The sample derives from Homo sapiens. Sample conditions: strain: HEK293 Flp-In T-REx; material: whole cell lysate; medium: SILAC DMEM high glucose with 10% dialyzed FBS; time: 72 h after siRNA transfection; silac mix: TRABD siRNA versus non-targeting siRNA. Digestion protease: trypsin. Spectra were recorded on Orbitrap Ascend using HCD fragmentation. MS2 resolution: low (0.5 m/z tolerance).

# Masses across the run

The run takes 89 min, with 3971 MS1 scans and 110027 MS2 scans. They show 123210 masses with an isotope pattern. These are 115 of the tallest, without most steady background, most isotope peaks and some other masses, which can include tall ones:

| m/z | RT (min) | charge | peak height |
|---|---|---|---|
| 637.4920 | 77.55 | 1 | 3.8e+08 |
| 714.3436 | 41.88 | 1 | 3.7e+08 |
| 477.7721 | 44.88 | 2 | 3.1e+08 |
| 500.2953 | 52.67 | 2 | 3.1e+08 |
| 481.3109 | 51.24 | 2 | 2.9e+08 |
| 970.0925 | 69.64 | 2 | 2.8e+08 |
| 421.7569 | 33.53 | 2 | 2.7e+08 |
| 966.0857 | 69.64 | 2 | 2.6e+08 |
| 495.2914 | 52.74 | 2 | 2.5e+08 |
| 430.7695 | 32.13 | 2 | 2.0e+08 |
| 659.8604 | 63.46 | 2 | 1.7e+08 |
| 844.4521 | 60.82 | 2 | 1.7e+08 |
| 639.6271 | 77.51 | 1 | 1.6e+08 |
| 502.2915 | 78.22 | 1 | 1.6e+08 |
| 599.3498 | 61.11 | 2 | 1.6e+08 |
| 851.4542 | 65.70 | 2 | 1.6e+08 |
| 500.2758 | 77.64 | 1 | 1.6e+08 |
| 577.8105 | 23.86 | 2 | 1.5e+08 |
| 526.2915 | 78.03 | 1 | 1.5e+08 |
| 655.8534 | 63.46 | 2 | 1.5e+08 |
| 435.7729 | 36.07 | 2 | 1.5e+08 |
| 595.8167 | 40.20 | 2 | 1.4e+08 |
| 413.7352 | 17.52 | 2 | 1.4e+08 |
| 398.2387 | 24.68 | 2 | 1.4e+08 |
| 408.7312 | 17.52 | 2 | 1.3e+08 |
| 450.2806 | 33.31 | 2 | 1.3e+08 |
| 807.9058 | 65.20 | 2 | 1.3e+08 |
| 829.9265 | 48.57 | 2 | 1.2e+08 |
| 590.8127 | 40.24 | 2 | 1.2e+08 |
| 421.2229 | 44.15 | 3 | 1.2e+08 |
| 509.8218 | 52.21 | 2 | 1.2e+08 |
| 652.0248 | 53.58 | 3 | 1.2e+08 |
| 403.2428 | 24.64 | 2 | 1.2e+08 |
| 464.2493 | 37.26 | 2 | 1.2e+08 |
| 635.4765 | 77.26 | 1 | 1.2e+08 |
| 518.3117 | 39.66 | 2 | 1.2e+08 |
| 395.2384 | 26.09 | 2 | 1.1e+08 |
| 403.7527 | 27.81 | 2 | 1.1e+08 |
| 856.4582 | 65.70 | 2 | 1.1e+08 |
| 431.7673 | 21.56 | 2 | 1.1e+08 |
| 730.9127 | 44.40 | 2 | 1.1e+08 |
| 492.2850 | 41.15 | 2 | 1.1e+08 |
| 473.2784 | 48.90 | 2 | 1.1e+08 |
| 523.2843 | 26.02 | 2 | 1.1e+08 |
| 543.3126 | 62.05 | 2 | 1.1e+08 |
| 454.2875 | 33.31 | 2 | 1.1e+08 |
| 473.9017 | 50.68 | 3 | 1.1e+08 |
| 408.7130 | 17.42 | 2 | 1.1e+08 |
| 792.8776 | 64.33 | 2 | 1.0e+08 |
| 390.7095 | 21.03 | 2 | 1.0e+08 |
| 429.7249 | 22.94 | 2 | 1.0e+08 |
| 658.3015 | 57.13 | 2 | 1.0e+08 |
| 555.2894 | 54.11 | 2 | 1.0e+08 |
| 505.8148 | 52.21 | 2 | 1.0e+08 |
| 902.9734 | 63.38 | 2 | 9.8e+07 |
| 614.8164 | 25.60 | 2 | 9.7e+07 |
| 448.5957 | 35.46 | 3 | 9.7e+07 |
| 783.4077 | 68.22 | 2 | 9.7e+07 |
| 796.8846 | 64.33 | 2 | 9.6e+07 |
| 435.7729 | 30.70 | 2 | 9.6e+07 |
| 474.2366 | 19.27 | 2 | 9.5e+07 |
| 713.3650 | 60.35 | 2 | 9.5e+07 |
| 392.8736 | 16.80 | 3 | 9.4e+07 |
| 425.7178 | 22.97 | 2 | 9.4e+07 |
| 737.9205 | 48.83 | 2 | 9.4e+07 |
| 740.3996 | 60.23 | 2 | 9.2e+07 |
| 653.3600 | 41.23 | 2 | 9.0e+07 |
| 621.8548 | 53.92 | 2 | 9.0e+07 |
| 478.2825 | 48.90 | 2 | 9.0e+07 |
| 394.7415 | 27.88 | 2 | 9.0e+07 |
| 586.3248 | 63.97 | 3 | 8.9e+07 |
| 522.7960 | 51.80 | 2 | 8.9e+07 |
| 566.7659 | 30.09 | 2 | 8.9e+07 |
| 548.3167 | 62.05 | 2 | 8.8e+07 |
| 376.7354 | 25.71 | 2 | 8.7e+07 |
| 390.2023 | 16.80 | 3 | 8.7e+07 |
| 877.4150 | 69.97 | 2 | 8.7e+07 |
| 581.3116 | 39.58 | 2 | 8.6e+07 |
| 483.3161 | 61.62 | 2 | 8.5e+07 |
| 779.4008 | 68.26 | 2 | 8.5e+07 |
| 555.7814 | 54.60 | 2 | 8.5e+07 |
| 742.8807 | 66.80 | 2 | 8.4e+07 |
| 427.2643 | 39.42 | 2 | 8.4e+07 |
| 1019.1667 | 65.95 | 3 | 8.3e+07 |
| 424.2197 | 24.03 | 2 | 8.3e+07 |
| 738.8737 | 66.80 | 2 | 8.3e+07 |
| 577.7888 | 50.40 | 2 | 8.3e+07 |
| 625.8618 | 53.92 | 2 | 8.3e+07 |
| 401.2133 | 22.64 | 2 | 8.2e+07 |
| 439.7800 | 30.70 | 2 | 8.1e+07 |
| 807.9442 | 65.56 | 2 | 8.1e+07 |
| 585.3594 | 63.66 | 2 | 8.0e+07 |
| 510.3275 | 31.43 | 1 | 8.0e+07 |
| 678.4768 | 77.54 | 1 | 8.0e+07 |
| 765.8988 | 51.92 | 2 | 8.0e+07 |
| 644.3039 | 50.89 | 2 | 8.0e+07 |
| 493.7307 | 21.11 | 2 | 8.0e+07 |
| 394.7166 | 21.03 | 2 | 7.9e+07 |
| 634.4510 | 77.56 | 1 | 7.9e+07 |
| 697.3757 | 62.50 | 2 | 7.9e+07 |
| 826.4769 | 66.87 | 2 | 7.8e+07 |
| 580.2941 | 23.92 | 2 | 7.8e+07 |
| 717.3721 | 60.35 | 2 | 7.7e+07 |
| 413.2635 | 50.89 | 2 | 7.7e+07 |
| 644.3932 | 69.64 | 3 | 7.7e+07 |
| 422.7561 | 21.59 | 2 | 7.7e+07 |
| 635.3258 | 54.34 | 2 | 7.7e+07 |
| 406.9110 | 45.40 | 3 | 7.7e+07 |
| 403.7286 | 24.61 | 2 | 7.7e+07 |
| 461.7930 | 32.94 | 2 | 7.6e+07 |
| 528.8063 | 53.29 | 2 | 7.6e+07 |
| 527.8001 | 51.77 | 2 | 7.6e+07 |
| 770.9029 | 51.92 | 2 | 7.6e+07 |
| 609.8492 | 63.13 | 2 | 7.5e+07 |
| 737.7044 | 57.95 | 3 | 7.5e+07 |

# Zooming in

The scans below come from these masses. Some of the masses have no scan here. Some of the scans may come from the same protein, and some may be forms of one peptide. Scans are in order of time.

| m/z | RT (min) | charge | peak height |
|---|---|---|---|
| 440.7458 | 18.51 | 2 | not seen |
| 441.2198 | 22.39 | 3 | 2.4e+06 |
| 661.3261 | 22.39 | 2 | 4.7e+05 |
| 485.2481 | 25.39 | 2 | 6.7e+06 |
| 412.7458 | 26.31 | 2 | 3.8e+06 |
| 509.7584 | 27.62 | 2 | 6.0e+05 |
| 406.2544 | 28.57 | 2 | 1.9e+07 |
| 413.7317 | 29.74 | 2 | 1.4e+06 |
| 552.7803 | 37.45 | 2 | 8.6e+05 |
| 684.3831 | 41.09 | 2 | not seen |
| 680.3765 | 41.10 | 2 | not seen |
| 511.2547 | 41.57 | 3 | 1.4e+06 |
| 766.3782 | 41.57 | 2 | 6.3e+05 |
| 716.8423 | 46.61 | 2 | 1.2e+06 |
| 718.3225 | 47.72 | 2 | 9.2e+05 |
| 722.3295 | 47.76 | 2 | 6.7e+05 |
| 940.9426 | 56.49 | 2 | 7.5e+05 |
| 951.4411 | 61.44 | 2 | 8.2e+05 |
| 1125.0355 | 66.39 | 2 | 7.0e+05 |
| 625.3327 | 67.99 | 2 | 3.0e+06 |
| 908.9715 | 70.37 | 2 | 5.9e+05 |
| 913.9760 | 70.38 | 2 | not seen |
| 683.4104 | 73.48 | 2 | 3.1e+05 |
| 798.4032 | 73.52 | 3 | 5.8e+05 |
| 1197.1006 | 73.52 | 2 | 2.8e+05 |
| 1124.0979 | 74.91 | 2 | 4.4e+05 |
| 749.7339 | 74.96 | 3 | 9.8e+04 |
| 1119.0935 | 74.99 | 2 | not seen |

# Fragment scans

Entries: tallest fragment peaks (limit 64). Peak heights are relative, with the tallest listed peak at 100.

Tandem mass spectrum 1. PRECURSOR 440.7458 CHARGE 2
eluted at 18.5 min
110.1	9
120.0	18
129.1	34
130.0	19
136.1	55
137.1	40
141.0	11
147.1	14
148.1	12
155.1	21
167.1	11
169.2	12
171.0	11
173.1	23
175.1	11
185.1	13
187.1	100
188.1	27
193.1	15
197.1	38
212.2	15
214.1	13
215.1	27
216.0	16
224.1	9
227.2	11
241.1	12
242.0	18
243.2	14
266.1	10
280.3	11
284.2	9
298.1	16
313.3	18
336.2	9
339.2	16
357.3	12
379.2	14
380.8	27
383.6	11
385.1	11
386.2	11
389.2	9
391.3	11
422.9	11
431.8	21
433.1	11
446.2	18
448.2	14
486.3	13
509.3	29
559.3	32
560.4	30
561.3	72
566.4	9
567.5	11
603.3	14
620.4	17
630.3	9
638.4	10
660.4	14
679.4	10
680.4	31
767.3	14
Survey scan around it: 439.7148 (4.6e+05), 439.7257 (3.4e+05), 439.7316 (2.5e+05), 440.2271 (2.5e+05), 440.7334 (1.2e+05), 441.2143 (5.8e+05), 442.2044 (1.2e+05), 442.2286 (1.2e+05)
Candidate peptides: {"EIEPVASK(+8)": "likely, 80%"}
Protein: Replication factor C subunit 1 (RFC1, P35251), if the peptide is right
Fragment assignments: 155.1 [y1], 215.1 [a2], 242.0 [y2], 313.3 [y3], 431.8 [p-H2O^2+], 509.3 [y5], 638.4 [y6]

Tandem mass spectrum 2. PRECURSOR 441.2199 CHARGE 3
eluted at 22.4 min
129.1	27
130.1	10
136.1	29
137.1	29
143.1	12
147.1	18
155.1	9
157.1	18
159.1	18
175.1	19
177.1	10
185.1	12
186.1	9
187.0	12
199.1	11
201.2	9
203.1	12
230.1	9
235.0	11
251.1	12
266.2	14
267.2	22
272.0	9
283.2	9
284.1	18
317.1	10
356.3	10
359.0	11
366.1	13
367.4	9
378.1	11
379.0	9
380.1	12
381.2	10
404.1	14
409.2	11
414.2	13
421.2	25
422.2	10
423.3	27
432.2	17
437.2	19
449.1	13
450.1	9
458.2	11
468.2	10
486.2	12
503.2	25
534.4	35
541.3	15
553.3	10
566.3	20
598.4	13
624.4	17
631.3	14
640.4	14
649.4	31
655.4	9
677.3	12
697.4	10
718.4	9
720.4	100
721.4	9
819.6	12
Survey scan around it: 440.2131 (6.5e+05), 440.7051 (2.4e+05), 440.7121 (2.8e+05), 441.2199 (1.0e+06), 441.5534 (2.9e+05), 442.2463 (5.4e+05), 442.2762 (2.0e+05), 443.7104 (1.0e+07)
Candidate peptides: {"VSSDNVADLHEK(+8)": "confident, 99%"}
Protein: Proteasome subunit beta type-5 (PSMB5, P28074)
Fragment assignments: 155.1 [y1], 187.0 [b2], 266.2 [y2-H2O], 267.2 [y2-NH3], 284.1 [y2], 421.2 [y3], 422.2 [y3 isotope], 486.2 [b5-NH3], 503.2 [b5], 534.4 [y4], 631.3 [y5-H2O], 649.4 [y5], 720.4 [y6], 721.4 [y6 isotope]

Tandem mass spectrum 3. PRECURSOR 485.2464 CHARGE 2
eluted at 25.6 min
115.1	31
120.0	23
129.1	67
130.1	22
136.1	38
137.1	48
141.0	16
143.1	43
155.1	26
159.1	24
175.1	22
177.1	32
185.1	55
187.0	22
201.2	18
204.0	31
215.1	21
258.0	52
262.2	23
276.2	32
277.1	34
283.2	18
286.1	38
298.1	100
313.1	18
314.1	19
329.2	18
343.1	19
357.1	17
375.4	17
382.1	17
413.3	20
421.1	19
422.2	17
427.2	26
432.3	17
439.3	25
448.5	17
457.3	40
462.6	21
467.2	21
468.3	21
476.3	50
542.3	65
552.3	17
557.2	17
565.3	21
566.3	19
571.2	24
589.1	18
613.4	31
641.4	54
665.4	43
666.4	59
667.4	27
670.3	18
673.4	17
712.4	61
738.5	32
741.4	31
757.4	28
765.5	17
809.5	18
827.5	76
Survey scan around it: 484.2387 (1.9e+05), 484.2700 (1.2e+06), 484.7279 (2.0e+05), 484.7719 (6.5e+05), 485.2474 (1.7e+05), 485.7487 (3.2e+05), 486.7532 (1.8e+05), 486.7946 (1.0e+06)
Candidate peptides: {"AADAVEDLR(+10)": "confident, 99%"}
Protein: Protein kinase C and casein kinase substrate in neurons protein 2 (PACSIN2, Q9UNF0)
Fragment assignments: 115.1 [a2], 143.1 [b2], 185.1 [y1], 258.0 [b3], 298.1 [y2], 329.2 [b4], 413.3 [y3], 476.3 [p-H2O^2+], 542.3 [y4], 557.2 [b6], 641.4 [y5], 712.4 [y6], 757.4 [a8], 809.5 [y7-H2O], 827.5 [y7]

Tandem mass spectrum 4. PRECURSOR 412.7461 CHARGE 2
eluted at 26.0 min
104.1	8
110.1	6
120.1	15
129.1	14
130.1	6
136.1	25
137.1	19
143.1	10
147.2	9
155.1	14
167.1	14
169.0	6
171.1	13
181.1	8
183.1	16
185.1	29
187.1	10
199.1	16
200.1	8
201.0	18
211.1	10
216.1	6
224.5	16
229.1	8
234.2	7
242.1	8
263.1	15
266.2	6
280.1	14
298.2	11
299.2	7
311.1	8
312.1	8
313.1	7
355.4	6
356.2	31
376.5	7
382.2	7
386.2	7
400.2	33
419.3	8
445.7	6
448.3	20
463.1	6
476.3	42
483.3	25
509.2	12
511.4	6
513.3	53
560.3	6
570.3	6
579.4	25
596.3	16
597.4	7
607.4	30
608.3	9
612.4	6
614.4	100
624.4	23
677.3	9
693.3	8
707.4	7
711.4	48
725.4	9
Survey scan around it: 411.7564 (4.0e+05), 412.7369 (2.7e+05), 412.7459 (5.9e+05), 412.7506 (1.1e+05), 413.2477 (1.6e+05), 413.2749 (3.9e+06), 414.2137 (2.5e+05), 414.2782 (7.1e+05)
Candidate peptides: {"LPTISQR(+10)": "confident, 99%"}
Protein: Mitochondrial import receptor subunit TOM20 homolog (TOMM20, Q15388)
Fragment assignments: 167.1 [y1-H2O], 183.1 [a2], 185.1 [y1], 211.1 [b2], 312.1 [b3], 356.2 [y6^2+], 382.2 [y3-H2O], 400.2 [y3], 513.3 [y4], 612.4 [a6], 614.4 [y5], 693.3 [y6-H2O], 711.4 [y6]

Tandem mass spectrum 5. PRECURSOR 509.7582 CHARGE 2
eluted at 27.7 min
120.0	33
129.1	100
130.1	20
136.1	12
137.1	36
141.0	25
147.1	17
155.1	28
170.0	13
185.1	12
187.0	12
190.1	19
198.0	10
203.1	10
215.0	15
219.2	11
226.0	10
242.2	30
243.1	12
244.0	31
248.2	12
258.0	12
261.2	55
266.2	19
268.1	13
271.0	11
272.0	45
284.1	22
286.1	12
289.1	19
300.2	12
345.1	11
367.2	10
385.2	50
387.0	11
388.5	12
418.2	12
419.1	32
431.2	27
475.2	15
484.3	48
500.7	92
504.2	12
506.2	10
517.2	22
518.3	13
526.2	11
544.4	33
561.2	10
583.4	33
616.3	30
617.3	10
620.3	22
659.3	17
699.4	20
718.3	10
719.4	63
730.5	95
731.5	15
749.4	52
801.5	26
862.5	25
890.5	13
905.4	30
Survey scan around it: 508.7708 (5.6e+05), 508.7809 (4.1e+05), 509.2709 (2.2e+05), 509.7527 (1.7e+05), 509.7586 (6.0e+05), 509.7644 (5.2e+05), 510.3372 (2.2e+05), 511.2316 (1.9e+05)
Candidate peptides: {"QC(cam)FVVTEK(+8)": "confident, 99%"}
Protein: RNA-binding protein 28 (RBM28, Q9NW13)
Fragment assignments: 120.0 [imm. F], 137.1 [y1-H2O], 155.1 [y1], 261.2 [a2], 266.2 [y2-H2O], 271.0 [b2-H2O], 272.0 [b2-NH3], 284.1 [y2], 289.1 [b2], 367.2 [y3-H2O], 385.2 [y3], 418.2 [b3-H2O], 419.1 [b3-NH3], 484.3 [y4], 500.7 [p-H2O^2+], 517.2 [b4-H2O], 583.4 [y5], 616.3 [b5-H2O], 617.3 [b5-H2O isotope], 718.3 [b6-NH3], 730.5 [y6], 731.5 [y6 isotope], 890.5 [y7]

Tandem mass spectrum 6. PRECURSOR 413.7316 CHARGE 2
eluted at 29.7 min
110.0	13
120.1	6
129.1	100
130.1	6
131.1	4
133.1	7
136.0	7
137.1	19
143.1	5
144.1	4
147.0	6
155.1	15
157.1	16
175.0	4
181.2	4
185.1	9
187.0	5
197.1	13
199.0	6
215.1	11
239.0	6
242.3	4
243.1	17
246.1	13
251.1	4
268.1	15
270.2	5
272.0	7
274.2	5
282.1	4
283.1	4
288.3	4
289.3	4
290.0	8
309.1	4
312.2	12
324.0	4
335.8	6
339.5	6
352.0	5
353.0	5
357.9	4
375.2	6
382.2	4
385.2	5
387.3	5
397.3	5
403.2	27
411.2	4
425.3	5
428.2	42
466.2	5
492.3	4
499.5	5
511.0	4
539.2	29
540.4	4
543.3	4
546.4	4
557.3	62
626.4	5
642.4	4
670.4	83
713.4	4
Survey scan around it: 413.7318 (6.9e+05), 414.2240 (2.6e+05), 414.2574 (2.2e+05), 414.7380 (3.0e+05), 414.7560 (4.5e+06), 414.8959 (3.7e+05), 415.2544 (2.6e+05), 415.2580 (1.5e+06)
Candidate peptides: {"GVIEC(cam)LK(+8)": "confident, 99%"}
Protein: Isocitrate dehydrogenase [NAD] subunit beta, mitochondrial (IDH3B, O43837)
Fragment assignments: 129.1 [a2], 137.1 [y1-H2O], 155.1 [y1], 157.1 [b2], 242.3 [a3], 268.1 [y2], 270.2 [b3], 411.2 [y3-NH3], 428.2 [y3], 539.2 [y4-H2O], 540.4 [y4-H2O isotope], 557.3 [y4], 670.4 [y5]

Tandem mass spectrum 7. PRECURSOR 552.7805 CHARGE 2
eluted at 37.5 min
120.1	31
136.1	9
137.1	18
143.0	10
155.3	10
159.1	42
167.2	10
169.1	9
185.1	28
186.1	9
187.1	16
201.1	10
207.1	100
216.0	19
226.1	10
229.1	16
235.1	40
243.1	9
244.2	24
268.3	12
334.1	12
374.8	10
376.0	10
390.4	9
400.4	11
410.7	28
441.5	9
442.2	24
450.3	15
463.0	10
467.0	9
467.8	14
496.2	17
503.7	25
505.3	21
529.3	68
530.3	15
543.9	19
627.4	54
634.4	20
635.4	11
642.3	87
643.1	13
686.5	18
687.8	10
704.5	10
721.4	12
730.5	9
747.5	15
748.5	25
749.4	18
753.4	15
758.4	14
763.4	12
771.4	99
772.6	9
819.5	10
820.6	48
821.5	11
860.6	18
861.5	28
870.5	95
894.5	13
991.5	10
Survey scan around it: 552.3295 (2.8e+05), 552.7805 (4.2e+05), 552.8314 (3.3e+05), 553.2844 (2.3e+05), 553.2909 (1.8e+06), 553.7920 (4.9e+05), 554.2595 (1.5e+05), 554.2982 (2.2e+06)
Candidate peptides: {"SFVELSGAER(+10)": "confident, 99%"}
Protein: Nuclear pore complex protein Nup160 (NUP160, Q12769)
Fragment assignments: 120.1 [imm. F], 185.1 [y1], 207.1 [a2], 235.1 [b2], 334.1 [b3], 442.2 [y4], 529.3 [y5], 530.3 [y5 isotope], 543.9 [p-H2O^2+], 642.3 [y6], 753.4 [y7-H2O], 763.4 [a8], 771.4 [y7], 870.5 [y8]

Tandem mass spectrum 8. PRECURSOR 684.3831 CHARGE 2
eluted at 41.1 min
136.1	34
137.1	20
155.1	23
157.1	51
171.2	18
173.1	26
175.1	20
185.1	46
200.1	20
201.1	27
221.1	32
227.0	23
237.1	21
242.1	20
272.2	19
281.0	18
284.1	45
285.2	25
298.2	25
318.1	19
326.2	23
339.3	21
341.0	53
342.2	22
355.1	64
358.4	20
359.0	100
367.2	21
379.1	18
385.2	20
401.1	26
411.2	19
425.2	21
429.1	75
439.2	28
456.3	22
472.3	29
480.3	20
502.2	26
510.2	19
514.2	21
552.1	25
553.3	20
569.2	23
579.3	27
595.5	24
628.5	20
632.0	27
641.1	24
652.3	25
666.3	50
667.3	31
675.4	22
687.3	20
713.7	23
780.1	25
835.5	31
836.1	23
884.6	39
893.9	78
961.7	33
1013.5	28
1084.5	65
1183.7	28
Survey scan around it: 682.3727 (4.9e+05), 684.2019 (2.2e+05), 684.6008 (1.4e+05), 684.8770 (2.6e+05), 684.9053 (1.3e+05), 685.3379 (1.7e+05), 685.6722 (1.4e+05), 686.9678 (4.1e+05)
Candidate peptides: {"AIVAESLNNTSIK(+8)": "confident, 99%"}
Protein: Replication factor C subunit 1 (RFC1, P35251)
Fragment assignments: 155.1 [y1], 157.1 [a2], 185.1 [b2], 284.1 [b3], 355.1 [y3 or b4], 439.2 [y4-NH3], 456.3 [y4], 675.4 [p-H2O^2+], 884.6 [y8], 1013.5 [y9 or b10], 1084.5 [y10], 1183.7 [y11]

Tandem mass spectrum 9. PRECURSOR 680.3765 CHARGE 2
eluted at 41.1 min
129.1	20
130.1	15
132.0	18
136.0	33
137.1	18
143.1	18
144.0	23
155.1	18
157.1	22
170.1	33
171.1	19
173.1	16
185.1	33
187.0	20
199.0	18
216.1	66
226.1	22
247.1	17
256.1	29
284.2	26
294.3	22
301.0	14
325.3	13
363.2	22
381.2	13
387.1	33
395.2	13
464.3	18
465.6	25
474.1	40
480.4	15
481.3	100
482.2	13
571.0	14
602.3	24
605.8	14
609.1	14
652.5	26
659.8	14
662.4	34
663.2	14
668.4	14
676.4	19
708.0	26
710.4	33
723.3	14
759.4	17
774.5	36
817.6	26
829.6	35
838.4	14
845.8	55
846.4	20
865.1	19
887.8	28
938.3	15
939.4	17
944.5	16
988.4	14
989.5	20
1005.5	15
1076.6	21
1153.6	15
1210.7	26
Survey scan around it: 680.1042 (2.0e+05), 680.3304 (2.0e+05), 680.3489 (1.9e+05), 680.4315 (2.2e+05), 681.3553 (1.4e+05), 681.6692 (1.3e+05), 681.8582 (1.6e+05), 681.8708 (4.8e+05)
Compared with scan 8, the neutral mass is about 8.01 Da lighter. The peaks in common include scan 8's b2 and b3. Moved by the same mass: scan 8's y10 to 1076.6.
Candidate peptides: {"AIVAESLNNTSIK": "probable, 90%"}
Protein: Replication factor C subunit 1 (RFC1, P35251)
Fragment assignments: 129.1 [y1-H2O], 157.1 [a2], 185.1 [b2], 256.1 [a3], 284.2 [b3], 395.2 [y7^2+], 676.4 [y6], 988.4 [y9-NH3], 1005.5 [y9], 1076.6 [y10]

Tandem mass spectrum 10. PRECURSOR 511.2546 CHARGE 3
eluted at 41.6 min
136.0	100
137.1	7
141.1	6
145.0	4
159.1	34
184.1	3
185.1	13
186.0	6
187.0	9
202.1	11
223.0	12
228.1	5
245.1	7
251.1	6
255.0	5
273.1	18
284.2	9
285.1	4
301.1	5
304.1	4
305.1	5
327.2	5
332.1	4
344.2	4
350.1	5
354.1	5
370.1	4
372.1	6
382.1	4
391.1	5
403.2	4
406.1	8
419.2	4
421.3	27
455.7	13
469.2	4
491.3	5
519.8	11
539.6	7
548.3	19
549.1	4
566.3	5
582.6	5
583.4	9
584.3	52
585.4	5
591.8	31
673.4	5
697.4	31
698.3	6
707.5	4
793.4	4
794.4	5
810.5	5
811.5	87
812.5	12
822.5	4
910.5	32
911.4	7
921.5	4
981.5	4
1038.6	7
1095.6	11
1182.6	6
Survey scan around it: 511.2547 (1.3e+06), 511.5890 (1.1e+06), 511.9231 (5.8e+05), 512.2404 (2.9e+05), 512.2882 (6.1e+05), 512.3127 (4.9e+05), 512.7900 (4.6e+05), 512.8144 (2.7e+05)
Candidate peptides: {"DAYSGGAVNLYHVR(+10)": "confident, 99%"}
Protein: Proteasome subunit beta type-5 (PSMB5, P28074)
Fragment assignments: 136.0 [imm. Y], 159.1 [a2], 185.1 [y1], 187.0 [b2], 284.2 [y2], 332.1 [b3-H2O], 350.1 [b3], 403.2 [y3-H2O], 419.2 [b4-H2O], 421.3 [y3], 455.7 [y7^2+], 491.3 [y8^2+], 519.8 [y9^2+], 548.3 [y10^2+], 566.3 [y4-H2O], 584.3 [y4], 585.4 [y4 isotope], 591.8 [y11^2+], 673.4 [y12^2+], 697.4 [y5], 698.3 [y5 isotope], 793.4 [y6-H2O], 794.4 [y6-NH3], 811.5 [y6], 812.5 [y6 isotope], 910.5 [y7], 911.4 [y7 isotope], 981.5 [y8], 1038.6 [y9], 1095.6 [y10], 1182.6 [y11]

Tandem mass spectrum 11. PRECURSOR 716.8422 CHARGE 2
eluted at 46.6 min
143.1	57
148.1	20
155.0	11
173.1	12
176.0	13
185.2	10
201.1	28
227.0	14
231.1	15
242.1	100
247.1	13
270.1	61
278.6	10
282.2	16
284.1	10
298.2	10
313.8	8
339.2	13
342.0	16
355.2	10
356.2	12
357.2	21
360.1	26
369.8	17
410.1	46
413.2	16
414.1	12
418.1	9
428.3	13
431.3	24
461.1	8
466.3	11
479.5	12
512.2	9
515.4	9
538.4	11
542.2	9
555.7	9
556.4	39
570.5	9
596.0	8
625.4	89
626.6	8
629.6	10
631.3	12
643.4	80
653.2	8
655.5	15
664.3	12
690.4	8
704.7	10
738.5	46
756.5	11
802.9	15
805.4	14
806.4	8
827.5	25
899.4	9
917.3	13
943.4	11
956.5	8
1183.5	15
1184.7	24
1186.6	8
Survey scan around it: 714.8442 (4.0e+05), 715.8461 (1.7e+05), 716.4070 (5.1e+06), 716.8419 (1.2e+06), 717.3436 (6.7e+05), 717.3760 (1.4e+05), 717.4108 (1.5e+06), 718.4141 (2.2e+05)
Candidate peptides: {"(cam)-IVSAQSLAEDDVE": "likely, 75%"}
Protein: Mitochondrial import receptor subunit TOM20 homolog (TOMM20, Q15388), if the peptide is right
Fragment assignments: 143.1 [a1], 148.1 [y1], 242.1 [a2], 247.1 [y2], 270.1 [b2], 339.2 [b3-H2O], 357.2 [b3], 410.1 [b4-H2O], 428.3 [b4], 538.4 [b5-H2O], 556.4 [b5], 625.4 [b6-H2O], 626.6 [b6-H2O isotope], 643.4 [b6], 738.5 [b7-H2O], 756.5 [b7], 827.5 [b8], 956.5 [b9], 1186.6 [b11]

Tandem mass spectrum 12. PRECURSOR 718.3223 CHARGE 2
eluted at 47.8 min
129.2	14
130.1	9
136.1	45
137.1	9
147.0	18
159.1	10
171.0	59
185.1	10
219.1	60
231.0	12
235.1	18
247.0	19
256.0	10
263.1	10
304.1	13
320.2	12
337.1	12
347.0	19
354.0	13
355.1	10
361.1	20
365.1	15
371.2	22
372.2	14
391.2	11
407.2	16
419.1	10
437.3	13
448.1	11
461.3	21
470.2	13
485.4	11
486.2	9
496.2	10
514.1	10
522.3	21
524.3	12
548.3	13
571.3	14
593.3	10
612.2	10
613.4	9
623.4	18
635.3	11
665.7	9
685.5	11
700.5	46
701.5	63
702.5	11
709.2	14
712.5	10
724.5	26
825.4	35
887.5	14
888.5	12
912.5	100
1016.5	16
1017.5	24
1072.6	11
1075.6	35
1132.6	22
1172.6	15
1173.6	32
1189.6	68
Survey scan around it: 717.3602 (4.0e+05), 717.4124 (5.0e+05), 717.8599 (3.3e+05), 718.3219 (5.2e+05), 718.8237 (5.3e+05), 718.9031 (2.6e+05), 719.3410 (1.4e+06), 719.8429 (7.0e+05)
Candidate peptides: {"DMGGYSTTTDFIK": "confident, 99%"}
Protein: Isocitrate dehydrogenase [NAD] subunit beta, mitochondrial (IDH3B, O43837)
Fragment assignments: 136.1 [imm. Y], 147.0 [y1], 219.1 [a2], 247.0 [b2], 304.1 [b3], 361.1 [b4], 407.2 [y3], 496.2 [a5], 522.3 [y4], 623.4 [y5], 709.2 [p-H2O^2+], 825.4 [y7], 912.5 [y8], 1075.6 [y9], 1132.6 [y10], 1189.6 [y11]

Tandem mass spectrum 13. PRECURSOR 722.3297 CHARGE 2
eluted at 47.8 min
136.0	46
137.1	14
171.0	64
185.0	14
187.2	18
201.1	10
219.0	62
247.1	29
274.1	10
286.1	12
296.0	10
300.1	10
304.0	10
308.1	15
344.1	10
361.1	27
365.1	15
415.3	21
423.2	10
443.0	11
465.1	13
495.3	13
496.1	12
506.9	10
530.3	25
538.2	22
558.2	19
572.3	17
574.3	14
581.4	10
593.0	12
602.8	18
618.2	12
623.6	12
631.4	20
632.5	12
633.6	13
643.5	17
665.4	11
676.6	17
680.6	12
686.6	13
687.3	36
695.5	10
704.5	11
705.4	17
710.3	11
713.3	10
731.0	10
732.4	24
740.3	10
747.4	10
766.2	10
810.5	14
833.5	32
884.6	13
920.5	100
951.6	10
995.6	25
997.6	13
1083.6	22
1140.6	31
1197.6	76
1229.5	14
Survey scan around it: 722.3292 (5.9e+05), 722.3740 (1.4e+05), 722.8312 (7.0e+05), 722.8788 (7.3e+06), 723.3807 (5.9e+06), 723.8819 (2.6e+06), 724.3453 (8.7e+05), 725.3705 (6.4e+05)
Relative to scan 12, this peptide measures about 8.01 Da heavier. The peaks in common include scan 12's b2, b3 and b4. Shifted by that mass: scan 12's y3 to 415.3, y4 to 530.3, y5 to 631.4, y7 to 833.5, y8 to 920.5.
Candidate peptides: {"DMGGYSTTTDFIK(+8)": "confident, 99%"}
Protein: Isocitrate dehydrogenase [NAD] subunit beta, mitochondrial (IDH3B, O43837)
Fragment assignments: 136.0 [imm. Y], 219.0 [a2], 247.1 [b2], 286.1 [b3-H2O], 304.0 [b3], 361.1 [b4], 415.3 [y3], 530.3 [y4], 631.4 [y5], 713.3 [p-H2O^2+], 732.4 [y6], 833.5 [y7], 920.5 [y8], 1083.6 [y9], 1140.6 [y10], 1197.6 [y11]

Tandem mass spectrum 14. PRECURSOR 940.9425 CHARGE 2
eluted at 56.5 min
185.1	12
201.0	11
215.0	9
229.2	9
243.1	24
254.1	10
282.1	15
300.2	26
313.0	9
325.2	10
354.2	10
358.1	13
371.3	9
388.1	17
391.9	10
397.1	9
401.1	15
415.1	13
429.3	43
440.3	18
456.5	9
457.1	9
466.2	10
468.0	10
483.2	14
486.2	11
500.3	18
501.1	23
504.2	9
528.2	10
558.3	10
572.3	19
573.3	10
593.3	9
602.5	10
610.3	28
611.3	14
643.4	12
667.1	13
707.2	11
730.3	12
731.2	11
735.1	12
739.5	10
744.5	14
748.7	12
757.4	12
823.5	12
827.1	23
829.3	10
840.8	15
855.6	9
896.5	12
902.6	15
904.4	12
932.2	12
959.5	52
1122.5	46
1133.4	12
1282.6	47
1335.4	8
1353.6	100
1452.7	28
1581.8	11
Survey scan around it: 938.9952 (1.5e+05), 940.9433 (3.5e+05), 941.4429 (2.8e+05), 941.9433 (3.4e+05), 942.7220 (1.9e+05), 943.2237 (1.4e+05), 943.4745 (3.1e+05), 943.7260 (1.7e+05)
Candidate peptides: {"ADIEVAC(cam)YGYEGIDAVK(+8)": "confident, 99%"}
Protein: Eukaryotic translation initiation factor 2 subunit 1 (EIF2S1, P05198)
Fragment assignments: 254.1 [y2], 282.1 [b3-H2O], 300.2 [b3], 325.2 [y3], 401.1 [a4], 429.3 [b4], 440.3 [y4], 500.3 [a5], 528.2 [b5], 610.3 [y6], 611.3 [y6 isotope], 739.5 [y7], 902.6 [y8], 904.4 [b8-H2O], 932.2 [p-H2O^2+], 959.5 [y9], 1122.5 [y10], 1282.6 [y11], 1353.6 [y12], 1452.7 [y13], 1581.8 [y14]

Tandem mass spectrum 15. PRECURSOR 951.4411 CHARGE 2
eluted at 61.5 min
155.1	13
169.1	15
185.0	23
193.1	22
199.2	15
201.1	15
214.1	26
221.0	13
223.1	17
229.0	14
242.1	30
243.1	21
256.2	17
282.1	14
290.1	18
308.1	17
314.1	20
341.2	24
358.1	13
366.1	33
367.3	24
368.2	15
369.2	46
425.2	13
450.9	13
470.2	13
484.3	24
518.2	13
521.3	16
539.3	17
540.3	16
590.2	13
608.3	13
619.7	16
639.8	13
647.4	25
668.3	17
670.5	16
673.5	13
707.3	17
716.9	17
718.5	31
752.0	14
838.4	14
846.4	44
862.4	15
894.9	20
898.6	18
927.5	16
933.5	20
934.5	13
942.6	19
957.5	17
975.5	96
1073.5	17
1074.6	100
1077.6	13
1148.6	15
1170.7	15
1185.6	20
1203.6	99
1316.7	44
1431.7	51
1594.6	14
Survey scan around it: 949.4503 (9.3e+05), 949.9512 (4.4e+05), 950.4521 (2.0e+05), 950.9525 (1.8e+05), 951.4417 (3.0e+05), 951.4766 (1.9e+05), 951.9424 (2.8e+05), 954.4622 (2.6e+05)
Candidate peptides: {"GYSYDLEVEQAYDLAR(+10)": "confident, 99%"}
Protein: Proteasome subunit beta type-5 (PSMB5, P28074)
Fragment assignments: 185.0 [y1], 193.1 [a2], 221.0 [b2], 256.2 [y2], 290.1 [b3-H2O], 308.1 [b3], 369.2 [y3], 484.3 [y4], 647.4 [y5], 718.5 [y6], 846.4 [y7], 927.5 [b8], 942.6 [p-H2O^2+], 957.5 [y8-H2O], 975.5 [y8], 1074.6 [y9], 1185.6 [y10-H2O], 1203.6 [y10], 1316.7 [y11], 1431.7 [y12]

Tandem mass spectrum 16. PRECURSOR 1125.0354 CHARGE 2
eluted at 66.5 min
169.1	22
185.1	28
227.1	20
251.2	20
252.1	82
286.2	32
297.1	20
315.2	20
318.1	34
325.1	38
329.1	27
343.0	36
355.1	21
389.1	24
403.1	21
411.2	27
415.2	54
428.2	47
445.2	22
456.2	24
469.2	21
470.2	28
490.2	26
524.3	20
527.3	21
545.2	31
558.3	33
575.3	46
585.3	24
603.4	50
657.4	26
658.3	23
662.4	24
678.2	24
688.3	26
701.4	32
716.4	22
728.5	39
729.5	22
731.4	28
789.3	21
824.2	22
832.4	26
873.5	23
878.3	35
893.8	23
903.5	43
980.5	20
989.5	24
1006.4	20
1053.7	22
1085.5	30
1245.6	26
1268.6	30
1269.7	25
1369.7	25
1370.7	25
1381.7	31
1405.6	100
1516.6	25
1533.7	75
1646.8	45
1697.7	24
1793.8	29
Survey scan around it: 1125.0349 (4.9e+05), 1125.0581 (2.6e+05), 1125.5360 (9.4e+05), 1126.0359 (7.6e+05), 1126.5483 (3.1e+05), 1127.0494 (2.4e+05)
Candidate peptides: {"LGDGLFLQC(cam)C(cam)EEVAELYPK(+8)": "confident, 99%"}
Protein: Isocitrate dehydrogenase [NAD] subunit beta, mitochondrial (IDH3B, O43837)
Fragment assignments: 252.1 [y2], 286.2 [b3], 315.2 [a4], 325.1 [b4-H2O], 343.0 [b4], 415.2 [y3], 428.2 [a5], 456.2 [b5], 575.3 [a6], 585.3 [b6-H2O], 603.4 [b6], 657.4 [y5], 688.3 [a7], 716.4 [b7], 728.5 [y6], 729.5 [y6 isotope], 824.2 [y13^2+], 1085.5 [y9], 1245.6 [y10], 1405.6 [y11], 1516.6 [y12-NH3], 1533.7 [y12], 1646.8 [y13], 1793.8 [y14]

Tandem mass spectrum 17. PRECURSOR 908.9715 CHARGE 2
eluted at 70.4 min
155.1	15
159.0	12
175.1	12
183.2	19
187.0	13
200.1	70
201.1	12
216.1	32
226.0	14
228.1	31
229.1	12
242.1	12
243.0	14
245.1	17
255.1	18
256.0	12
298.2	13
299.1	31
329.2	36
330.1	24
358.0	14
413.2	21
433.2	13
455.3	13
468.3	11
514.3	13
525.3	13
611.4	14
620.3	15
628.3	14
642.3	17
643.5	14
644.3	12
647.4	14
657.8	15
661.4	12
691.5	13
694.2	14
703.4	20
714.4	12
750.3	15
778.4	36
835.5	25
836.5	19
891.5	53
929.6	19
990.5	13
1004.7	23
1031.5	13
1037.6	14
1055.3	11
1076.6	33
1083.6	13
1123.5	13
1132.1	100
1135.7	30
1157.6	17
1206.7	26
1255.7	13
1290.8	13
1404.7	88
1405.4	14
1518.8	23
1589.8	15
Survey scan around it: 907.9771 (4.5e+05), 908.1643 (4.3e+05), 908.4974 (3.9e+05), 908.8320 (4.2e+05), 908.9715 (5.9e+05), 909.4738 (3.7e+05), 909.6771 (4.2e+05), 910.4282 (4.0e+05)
Candidate peptides: {"NIANPTAMLLSASNMLR": "confident, 99%"}
Protein: Isocitrate dehydrogenase [NAD] subunit beta, mitochondrial (IDH3B, O43837)
Fragment assignments: 175.1 [y1], 200.1 [a2], 228.1 [b2], 299.1 [b3], 413.2 [b4], 611.4 [b6], 620.3 [y5], 691.5 [y6], 778.4 [y7], 891.5 [y8], 1004.7 [y9], 1135.7 [y10], 1206.7 [y11], 1404.7 [y13], 1518.8 [y14], 1589.8 [y15]

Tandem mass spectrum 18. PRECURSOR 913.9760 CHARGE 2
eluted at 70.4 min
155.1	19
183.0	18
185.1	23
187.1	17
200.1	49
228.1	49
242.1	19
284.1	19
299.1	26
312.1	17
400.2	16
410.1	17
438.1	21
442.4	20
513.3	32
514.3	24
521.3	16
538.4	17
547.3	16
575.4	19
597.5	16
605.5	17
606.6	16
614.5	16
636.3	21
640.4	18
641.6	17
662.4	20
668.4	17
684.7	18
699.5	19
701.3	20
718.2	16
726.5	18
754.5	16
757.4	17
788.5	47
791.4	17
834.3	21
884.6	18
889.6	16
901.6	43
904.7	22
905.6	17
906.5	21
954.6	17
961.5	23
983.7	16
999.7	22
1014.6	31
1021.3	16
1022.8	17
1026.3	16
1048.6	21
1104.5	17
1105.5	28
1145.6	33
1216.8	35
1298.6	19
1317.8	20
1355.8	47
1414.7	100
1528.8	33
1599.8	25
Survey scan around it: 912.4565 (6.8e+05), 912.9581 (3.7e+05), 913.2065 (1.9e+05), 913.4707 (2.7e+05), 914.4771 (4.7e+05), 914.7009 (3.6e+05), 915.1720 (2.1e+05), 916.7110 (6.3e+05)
Against scan 17, this peptide measures about 10.01 Da heavier. Shared peaks include that scan's b2 and b3. Moved by the same mass: scan 17's y1 to 185.1, y6 to 701.3, y7 to 788.5, y8 to 901.6, y9 to 1014.6.
Candidate peptides: {"NIANPTAMLLSASNMLR(+10)": "confident, 99%"}
Protein: Isocitrate dehydrogenase [NAD] subunit beta, mitochondrial (IDH3B, O43837)
Fragment assignments: 185.1 [y1], 200.1 [a2], 228.1 [b2], 299.1 [b3], 701.3 [y6], 788.5 [y7], 901.6 [y8], 1014.6 [y9], 1145.6 [y10], 1216.8 [y11], 1317.8 [y12], 1414.7 [y13], 1528.8 [y14], 1599.8 [y15]

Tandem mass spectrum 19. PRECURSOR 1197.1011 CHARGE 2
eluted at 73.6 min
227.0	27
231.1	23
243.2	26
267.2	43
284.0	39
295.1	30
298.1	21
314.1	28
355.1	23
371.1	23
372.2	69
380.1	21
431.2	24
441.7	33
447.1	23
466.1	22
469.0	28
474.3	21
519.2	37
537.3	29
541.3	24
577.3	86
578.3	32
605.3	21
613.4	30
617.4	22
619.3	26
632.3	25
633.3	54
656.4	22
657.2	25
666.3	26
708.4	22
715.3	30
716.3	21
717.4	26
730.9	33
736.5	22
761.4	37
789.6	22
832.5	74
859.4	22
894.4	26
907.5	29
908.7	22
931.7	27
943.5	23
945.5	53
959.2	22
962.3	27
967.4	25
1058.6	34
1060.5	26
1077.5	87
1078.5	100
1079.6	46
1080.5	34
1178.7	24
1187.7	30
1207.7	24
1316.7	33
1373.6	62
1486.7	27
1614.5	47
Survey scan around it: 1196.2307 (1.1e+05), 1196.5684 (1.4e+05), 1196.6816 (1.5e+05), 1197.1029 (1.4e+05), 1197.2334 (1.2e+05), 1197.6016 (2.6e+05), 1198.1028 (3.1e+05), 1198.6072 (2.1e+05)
Candidate peptides: {"FFLEEIQLGEELLAQGEYEK(+8)": "confident, 99%"}
Protein: Mitochondrial import receptor subunit TOM20 homolog (TOMM20, Q15388)
Fragment assignments: 267.2 [a2], 284.0 [y2], 295.1 [b2], 380.1 [a3], 447.1 [y3], 519.2 [b4-H2O], 537.3 [b4], 633.3 [y5], 666.3 [b5], 761.4 [y6], 832.5 [y7], 907.5 [b7], 945.5 [y8], 1058.6 [y9], 1060.5 [b9-NH3], 1077.5 [b9], 1187.7 [y10], 1316.7 [y11], 1373.6 [y12], 1486.7 [y13], 1614.5 [y14]

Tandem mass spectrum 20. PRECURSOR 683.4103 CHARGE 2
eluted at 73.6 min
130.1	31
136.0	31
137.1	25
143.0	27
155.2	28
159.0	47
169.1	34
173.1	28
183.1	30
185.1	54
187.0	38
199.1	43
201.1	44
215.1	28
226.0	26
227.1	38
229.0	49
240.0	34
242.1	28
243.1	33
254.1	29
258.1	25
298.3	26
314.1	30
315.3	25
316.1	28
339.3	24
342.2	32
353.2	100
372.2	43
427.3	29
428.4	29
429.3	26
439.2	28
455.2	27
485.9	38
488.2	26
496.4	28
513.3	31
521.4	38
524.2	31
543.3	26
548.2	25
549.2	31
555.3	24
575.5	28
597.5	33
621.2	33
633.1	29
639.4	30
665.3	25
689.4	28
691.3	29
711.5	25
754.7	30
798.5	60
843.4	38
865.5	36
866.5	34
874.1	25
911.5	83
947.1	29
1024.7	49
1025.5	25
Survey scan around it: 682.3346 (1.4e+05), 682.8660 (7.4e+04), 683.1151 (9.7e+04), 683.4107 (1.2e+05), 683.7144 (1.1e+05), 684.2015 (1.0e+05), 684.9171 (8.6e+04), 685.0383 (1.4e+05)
Candidate peptides: {"DLLILQQLLMR(+10)": "confident, 99%"}
Protein: Nuclear pore complex protein Nup160 (NUP160, Q12769)
Fragment assignments: 185.1 [y1], 201.1 [a2], 229.0 [b2], 314.1 [a3], 316.1 [y2], 342.2 [b3], 427.3 [a4], 429.3 [y3], 455.2 [b4], 513.3 [y8^2+], 798.5 [y6], 911.5 [y7], 1024.7 [y8], 1025.5 [y8 isotope]

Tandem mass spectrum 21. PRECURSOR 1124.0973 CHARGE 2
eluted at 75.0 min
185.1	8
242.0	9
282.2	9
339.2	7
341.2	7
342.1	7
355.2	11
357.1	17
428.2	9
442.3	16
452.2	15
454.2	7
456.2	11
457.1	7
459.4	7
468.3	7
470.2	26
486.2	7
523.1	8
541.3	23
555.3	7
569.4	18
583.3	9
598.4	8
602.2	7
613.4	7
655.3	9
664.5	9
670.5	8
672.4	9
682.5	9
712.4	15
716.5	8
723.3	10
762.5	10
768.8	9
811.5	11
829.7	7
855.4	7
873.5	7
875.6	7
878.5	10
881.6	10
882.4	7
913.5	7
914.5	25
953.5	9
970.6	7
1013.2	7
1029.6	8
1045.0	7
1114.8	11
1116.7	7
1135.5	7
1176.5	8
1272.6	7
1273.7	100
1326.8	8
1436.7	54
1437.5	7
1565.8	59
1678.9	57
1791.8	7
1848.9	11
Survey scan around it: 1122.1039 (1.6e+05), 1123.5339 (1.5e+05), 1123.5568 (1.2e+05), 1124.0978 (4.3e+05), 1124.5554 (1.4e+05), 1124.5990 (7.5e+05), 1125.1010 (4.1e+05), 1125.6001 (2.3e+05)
Candidate peptides: {"VPTTGIIEYPFDLENIIFR(+10)": "confident, 99%"}
Protein: Guanine nucleotide-binding protein subunit alpha-11 (GNA11, P29992) (or a close relative)
Fragment assignments: 185.1 [y1], 428.2 [a5 or y3-NH3], 456.2 [b5], 541.3 [a6 or y4-NH3], 569.4 [b6], 655.3 [y5-NH3], 664.5 [b7-H2O], 672.4 [y5], 682.5 [b7], 811.5 [b8], 914.5 [y7], 1029.6 [y8], 1176.5 [y9], 1273.7 [y10], 1436.7 [y11], 1565.8 [y12], 1678.9 [y13], 1791.8 [y14], 1848.9 [y15]

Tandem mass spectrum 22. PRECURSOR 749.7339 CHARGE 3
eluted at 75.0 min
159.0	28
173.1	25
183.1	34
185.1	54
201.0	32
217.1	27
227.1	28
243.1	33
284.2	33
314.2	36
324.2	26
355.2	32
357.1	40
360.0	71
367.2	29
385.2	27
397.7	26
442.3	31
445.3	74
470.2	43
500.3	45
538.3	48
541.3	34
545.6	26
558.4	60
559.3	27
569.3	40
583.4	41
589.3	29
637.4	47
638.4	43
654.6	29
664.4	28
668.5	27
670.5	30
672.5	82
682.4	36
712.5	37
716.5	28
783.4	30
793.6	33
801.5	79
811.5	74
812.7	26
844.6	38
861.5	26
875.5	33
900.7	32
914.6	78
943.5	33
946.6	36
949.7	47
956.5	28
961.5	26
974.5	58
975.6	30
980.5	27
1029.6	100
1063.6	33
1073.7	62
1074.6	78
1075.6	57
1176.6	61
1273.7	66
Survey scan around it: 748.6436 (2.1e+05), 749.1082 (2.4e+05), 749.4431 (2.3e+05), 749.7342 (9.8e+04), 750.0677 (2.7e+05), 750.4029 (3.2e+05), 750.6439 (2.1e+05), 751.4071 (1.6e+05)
Same neutral mass as scan 21, at another charge and at about the same time. The peaks in common include scan 21's b7, b8, y1, y5, y7, y8, y9 and y10.
Candidate peptides: {"VPTTGIIEYPFDLENIIFR(+10)": "confident, 98%"}
Protein: Guanine nucleotide-binding protein subunit alpha-11 (GNA11, P29992) (or a close relative)
Fragment assignments: 185.1 [y1], 314.2 [y2-H2O], 445.3 [y3], 558.4 [y4], 559.3 [y4 isotope], 569.3 [b6], 589.3 [y9^2+], 637.4 [y10^2+], 664.4 [b7-H2O], 672.5 [y5], 682.4 [b7], 783.4 [y12^2+], 801.5 [y6], 811.5 [b8], 812.7 [b8 isotope], 914.6 [y7], 949.7 [b17-H2O^2+], 956.5 [b9-H2O], 974.5 [b9], 1029.6 [y8], 1074.6 [y18^2+], 1176.6 [y9], 1273.7 [y10]

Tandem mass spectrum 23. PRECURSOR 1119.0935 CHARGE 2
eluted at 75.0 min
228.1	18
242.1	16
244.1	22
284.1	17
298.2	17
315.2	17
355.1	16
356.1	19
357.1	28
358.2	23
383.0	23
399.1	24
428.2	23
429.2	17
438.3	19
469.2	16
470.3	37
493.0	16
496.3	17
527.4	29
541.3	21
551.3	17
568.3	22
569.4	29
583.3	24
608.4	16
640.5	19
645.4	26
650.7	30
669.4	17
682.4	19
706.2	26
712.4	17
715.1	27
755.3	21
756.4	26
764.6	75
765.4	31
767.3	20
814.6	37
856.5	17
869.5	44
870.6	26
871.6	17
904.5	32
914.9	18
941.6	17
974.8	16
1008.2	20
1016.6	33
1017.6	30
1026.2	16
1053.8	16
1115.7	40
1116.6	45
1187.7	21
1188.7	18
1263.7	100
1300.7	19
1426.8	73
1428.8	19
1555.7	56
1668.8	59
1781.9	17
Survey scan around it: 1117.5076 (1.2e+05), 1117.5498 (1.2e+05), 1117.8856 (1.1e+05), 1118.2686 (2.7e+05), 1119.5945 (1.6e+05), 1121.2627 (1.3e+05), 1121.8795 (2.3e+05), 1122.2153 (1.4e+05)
Against scan 22, this peptide measures about 10.01 Da lighter. Recurring here: scan 22's b6 and b7. Shifted by that mass: scan 22's y7 to 904.5, y10 to 1263.7.
Candidate peptides: {"VPTTGIIEYPFDLENIIFR": "confident, 99%"}
Protein: Guanine nucleotide-binding protein subunit alpha-11 (GNA11, P29992) (or a close relative)
Fragment assignments: 298.2 [b3], 399.1 [b4], 428.2 [a5], 438.3 [b5-H2O], 541.3 [a6], 551.3 [b6-H2O], 569.4 [b6], 645.4 [y5-NH3], 682.4 [b7], 904.5 [y7], 1263.7 [y10], 1426.8 [y11], 1428.8 [b13-H2O], 1555.7 [y12], 1668.8 [y13], 1781.9 [y14]

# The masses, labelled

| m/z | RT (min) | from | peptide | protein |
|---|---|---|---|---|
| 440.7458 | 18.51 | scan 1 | EIEPVASK(+8) (uncertain) | RFC1, if the peptide is right |
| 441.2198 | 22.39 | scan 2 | VSSDNVADLHEK(+8) | PSMB5 |
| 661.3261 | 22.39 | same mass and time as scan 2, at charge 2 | VSSDNVADLHEK(+8) | PSMB5 |
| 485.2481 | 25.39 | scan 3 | AADAVEDLR(+10) | PACSIN2 |
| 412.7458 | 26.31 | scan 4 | LPTISQR(+10) | TOMM20 |
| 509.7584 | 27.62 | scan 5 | QC(cam)FVVTEK(+8) | RBM28 |
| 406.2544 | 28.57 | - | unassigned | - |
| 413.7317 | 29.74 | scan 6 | GVIEC(cam)LK(+8) | IDH3B |
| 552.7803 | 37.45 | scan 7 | SFVELSGAER(+10) | NUP160 |
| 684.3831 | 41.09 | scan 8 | AIVAESLNNTSIK(+8) | RFC1 |
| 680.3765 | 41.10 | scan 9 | AIVAESLNNTSIK | RFC1 |
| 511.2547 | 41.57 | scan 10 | DAYSGGAVNLYHVR(+10) | PSMB5 |
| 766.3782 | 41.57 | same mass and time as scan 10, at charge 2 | DAYSGGAVNLYHVR(+10) | PSMB5 |
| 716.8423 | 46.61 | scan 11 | (cam)-IVSAQSLAEDDVE (uncertain) | TOMM20, if the peptide is right |
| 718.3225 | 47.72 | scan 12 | DMGGYSTTTDFIK | IDH3B |
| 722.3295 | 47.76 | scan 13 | DMGGYSTTTDFIK(+8) | IDH3B |
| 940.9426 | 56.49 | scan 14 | ADIEVAC(cam)YGYEGIDAVK(+8) | EIF2S1 |
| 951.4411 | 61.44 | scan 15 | GYSYDLEVEQAYDLAR(+10) | PSMB5 |
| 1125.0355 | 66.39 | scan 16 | LGDGLFLQC(cam)C(cam)EEVAELYPK(+8) | IDH3B |
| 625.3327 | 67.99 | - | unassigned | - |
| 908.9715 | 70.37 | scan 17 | NIANPTAMLLSASNMLR | IDH3B |
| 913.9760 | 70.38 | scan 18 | NIANPTAMLLSASNMLR(+10) | IDH3B |
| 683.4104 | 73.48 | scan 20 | DLLILQQLLMR(+10) | NUP160 |
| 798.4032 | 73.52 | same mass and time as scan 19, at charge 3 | FFLEEIQLGEELLAQGEYEK(+8) | TOMM20 |
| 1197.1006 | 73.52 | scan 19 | FFLEEIQLGEELLAQGEYEK(+8) | TOMM20 |
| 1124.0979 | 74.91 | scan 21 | VPTTGIIEYPFDLENIIFR(+10) | GNA11 (or a close relative) |
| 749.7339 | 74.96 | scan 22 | VPTTGIIEYPFDLENIIFR(+10) | GNA11 (or a close relative) |
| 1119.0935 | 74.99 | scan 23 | VPTTGIIEYPFDLENIIFR | GNA11 (or a close relative) |

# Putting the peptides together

- Scans 2, 10 and 15: 3 peptides of Proteasome subunit beta type-5 (PSMB5, P28074). These scans cover residues 201-216, 226-239 and 246-257 of its 263 residues.
- Scans 4 and 19: 2 peptides of Mitochondrial import receptor subunit TOM20 homolog (TOMM20, Q15388). These scans cover residues 69-88 and 126-132 of its 145 residues. Scan 11 may belong here too.
- Scans 6, 12, 13, 16, 17 and 18: 4 peptides of Isocitrate dehydrogenase [NAD] subunit beta, mitochondrial (IDH3B, O43837). These scans cover residues 181-187, 224-242, 318-334 and 362-374 of its 385 residues.
- Scans 7 and 20: 2 peptides of Nuclear pore complex protein Nup160 (NUP160, Q12769). These scans cover residues 44-53 and 733-743 of its 1436 residues.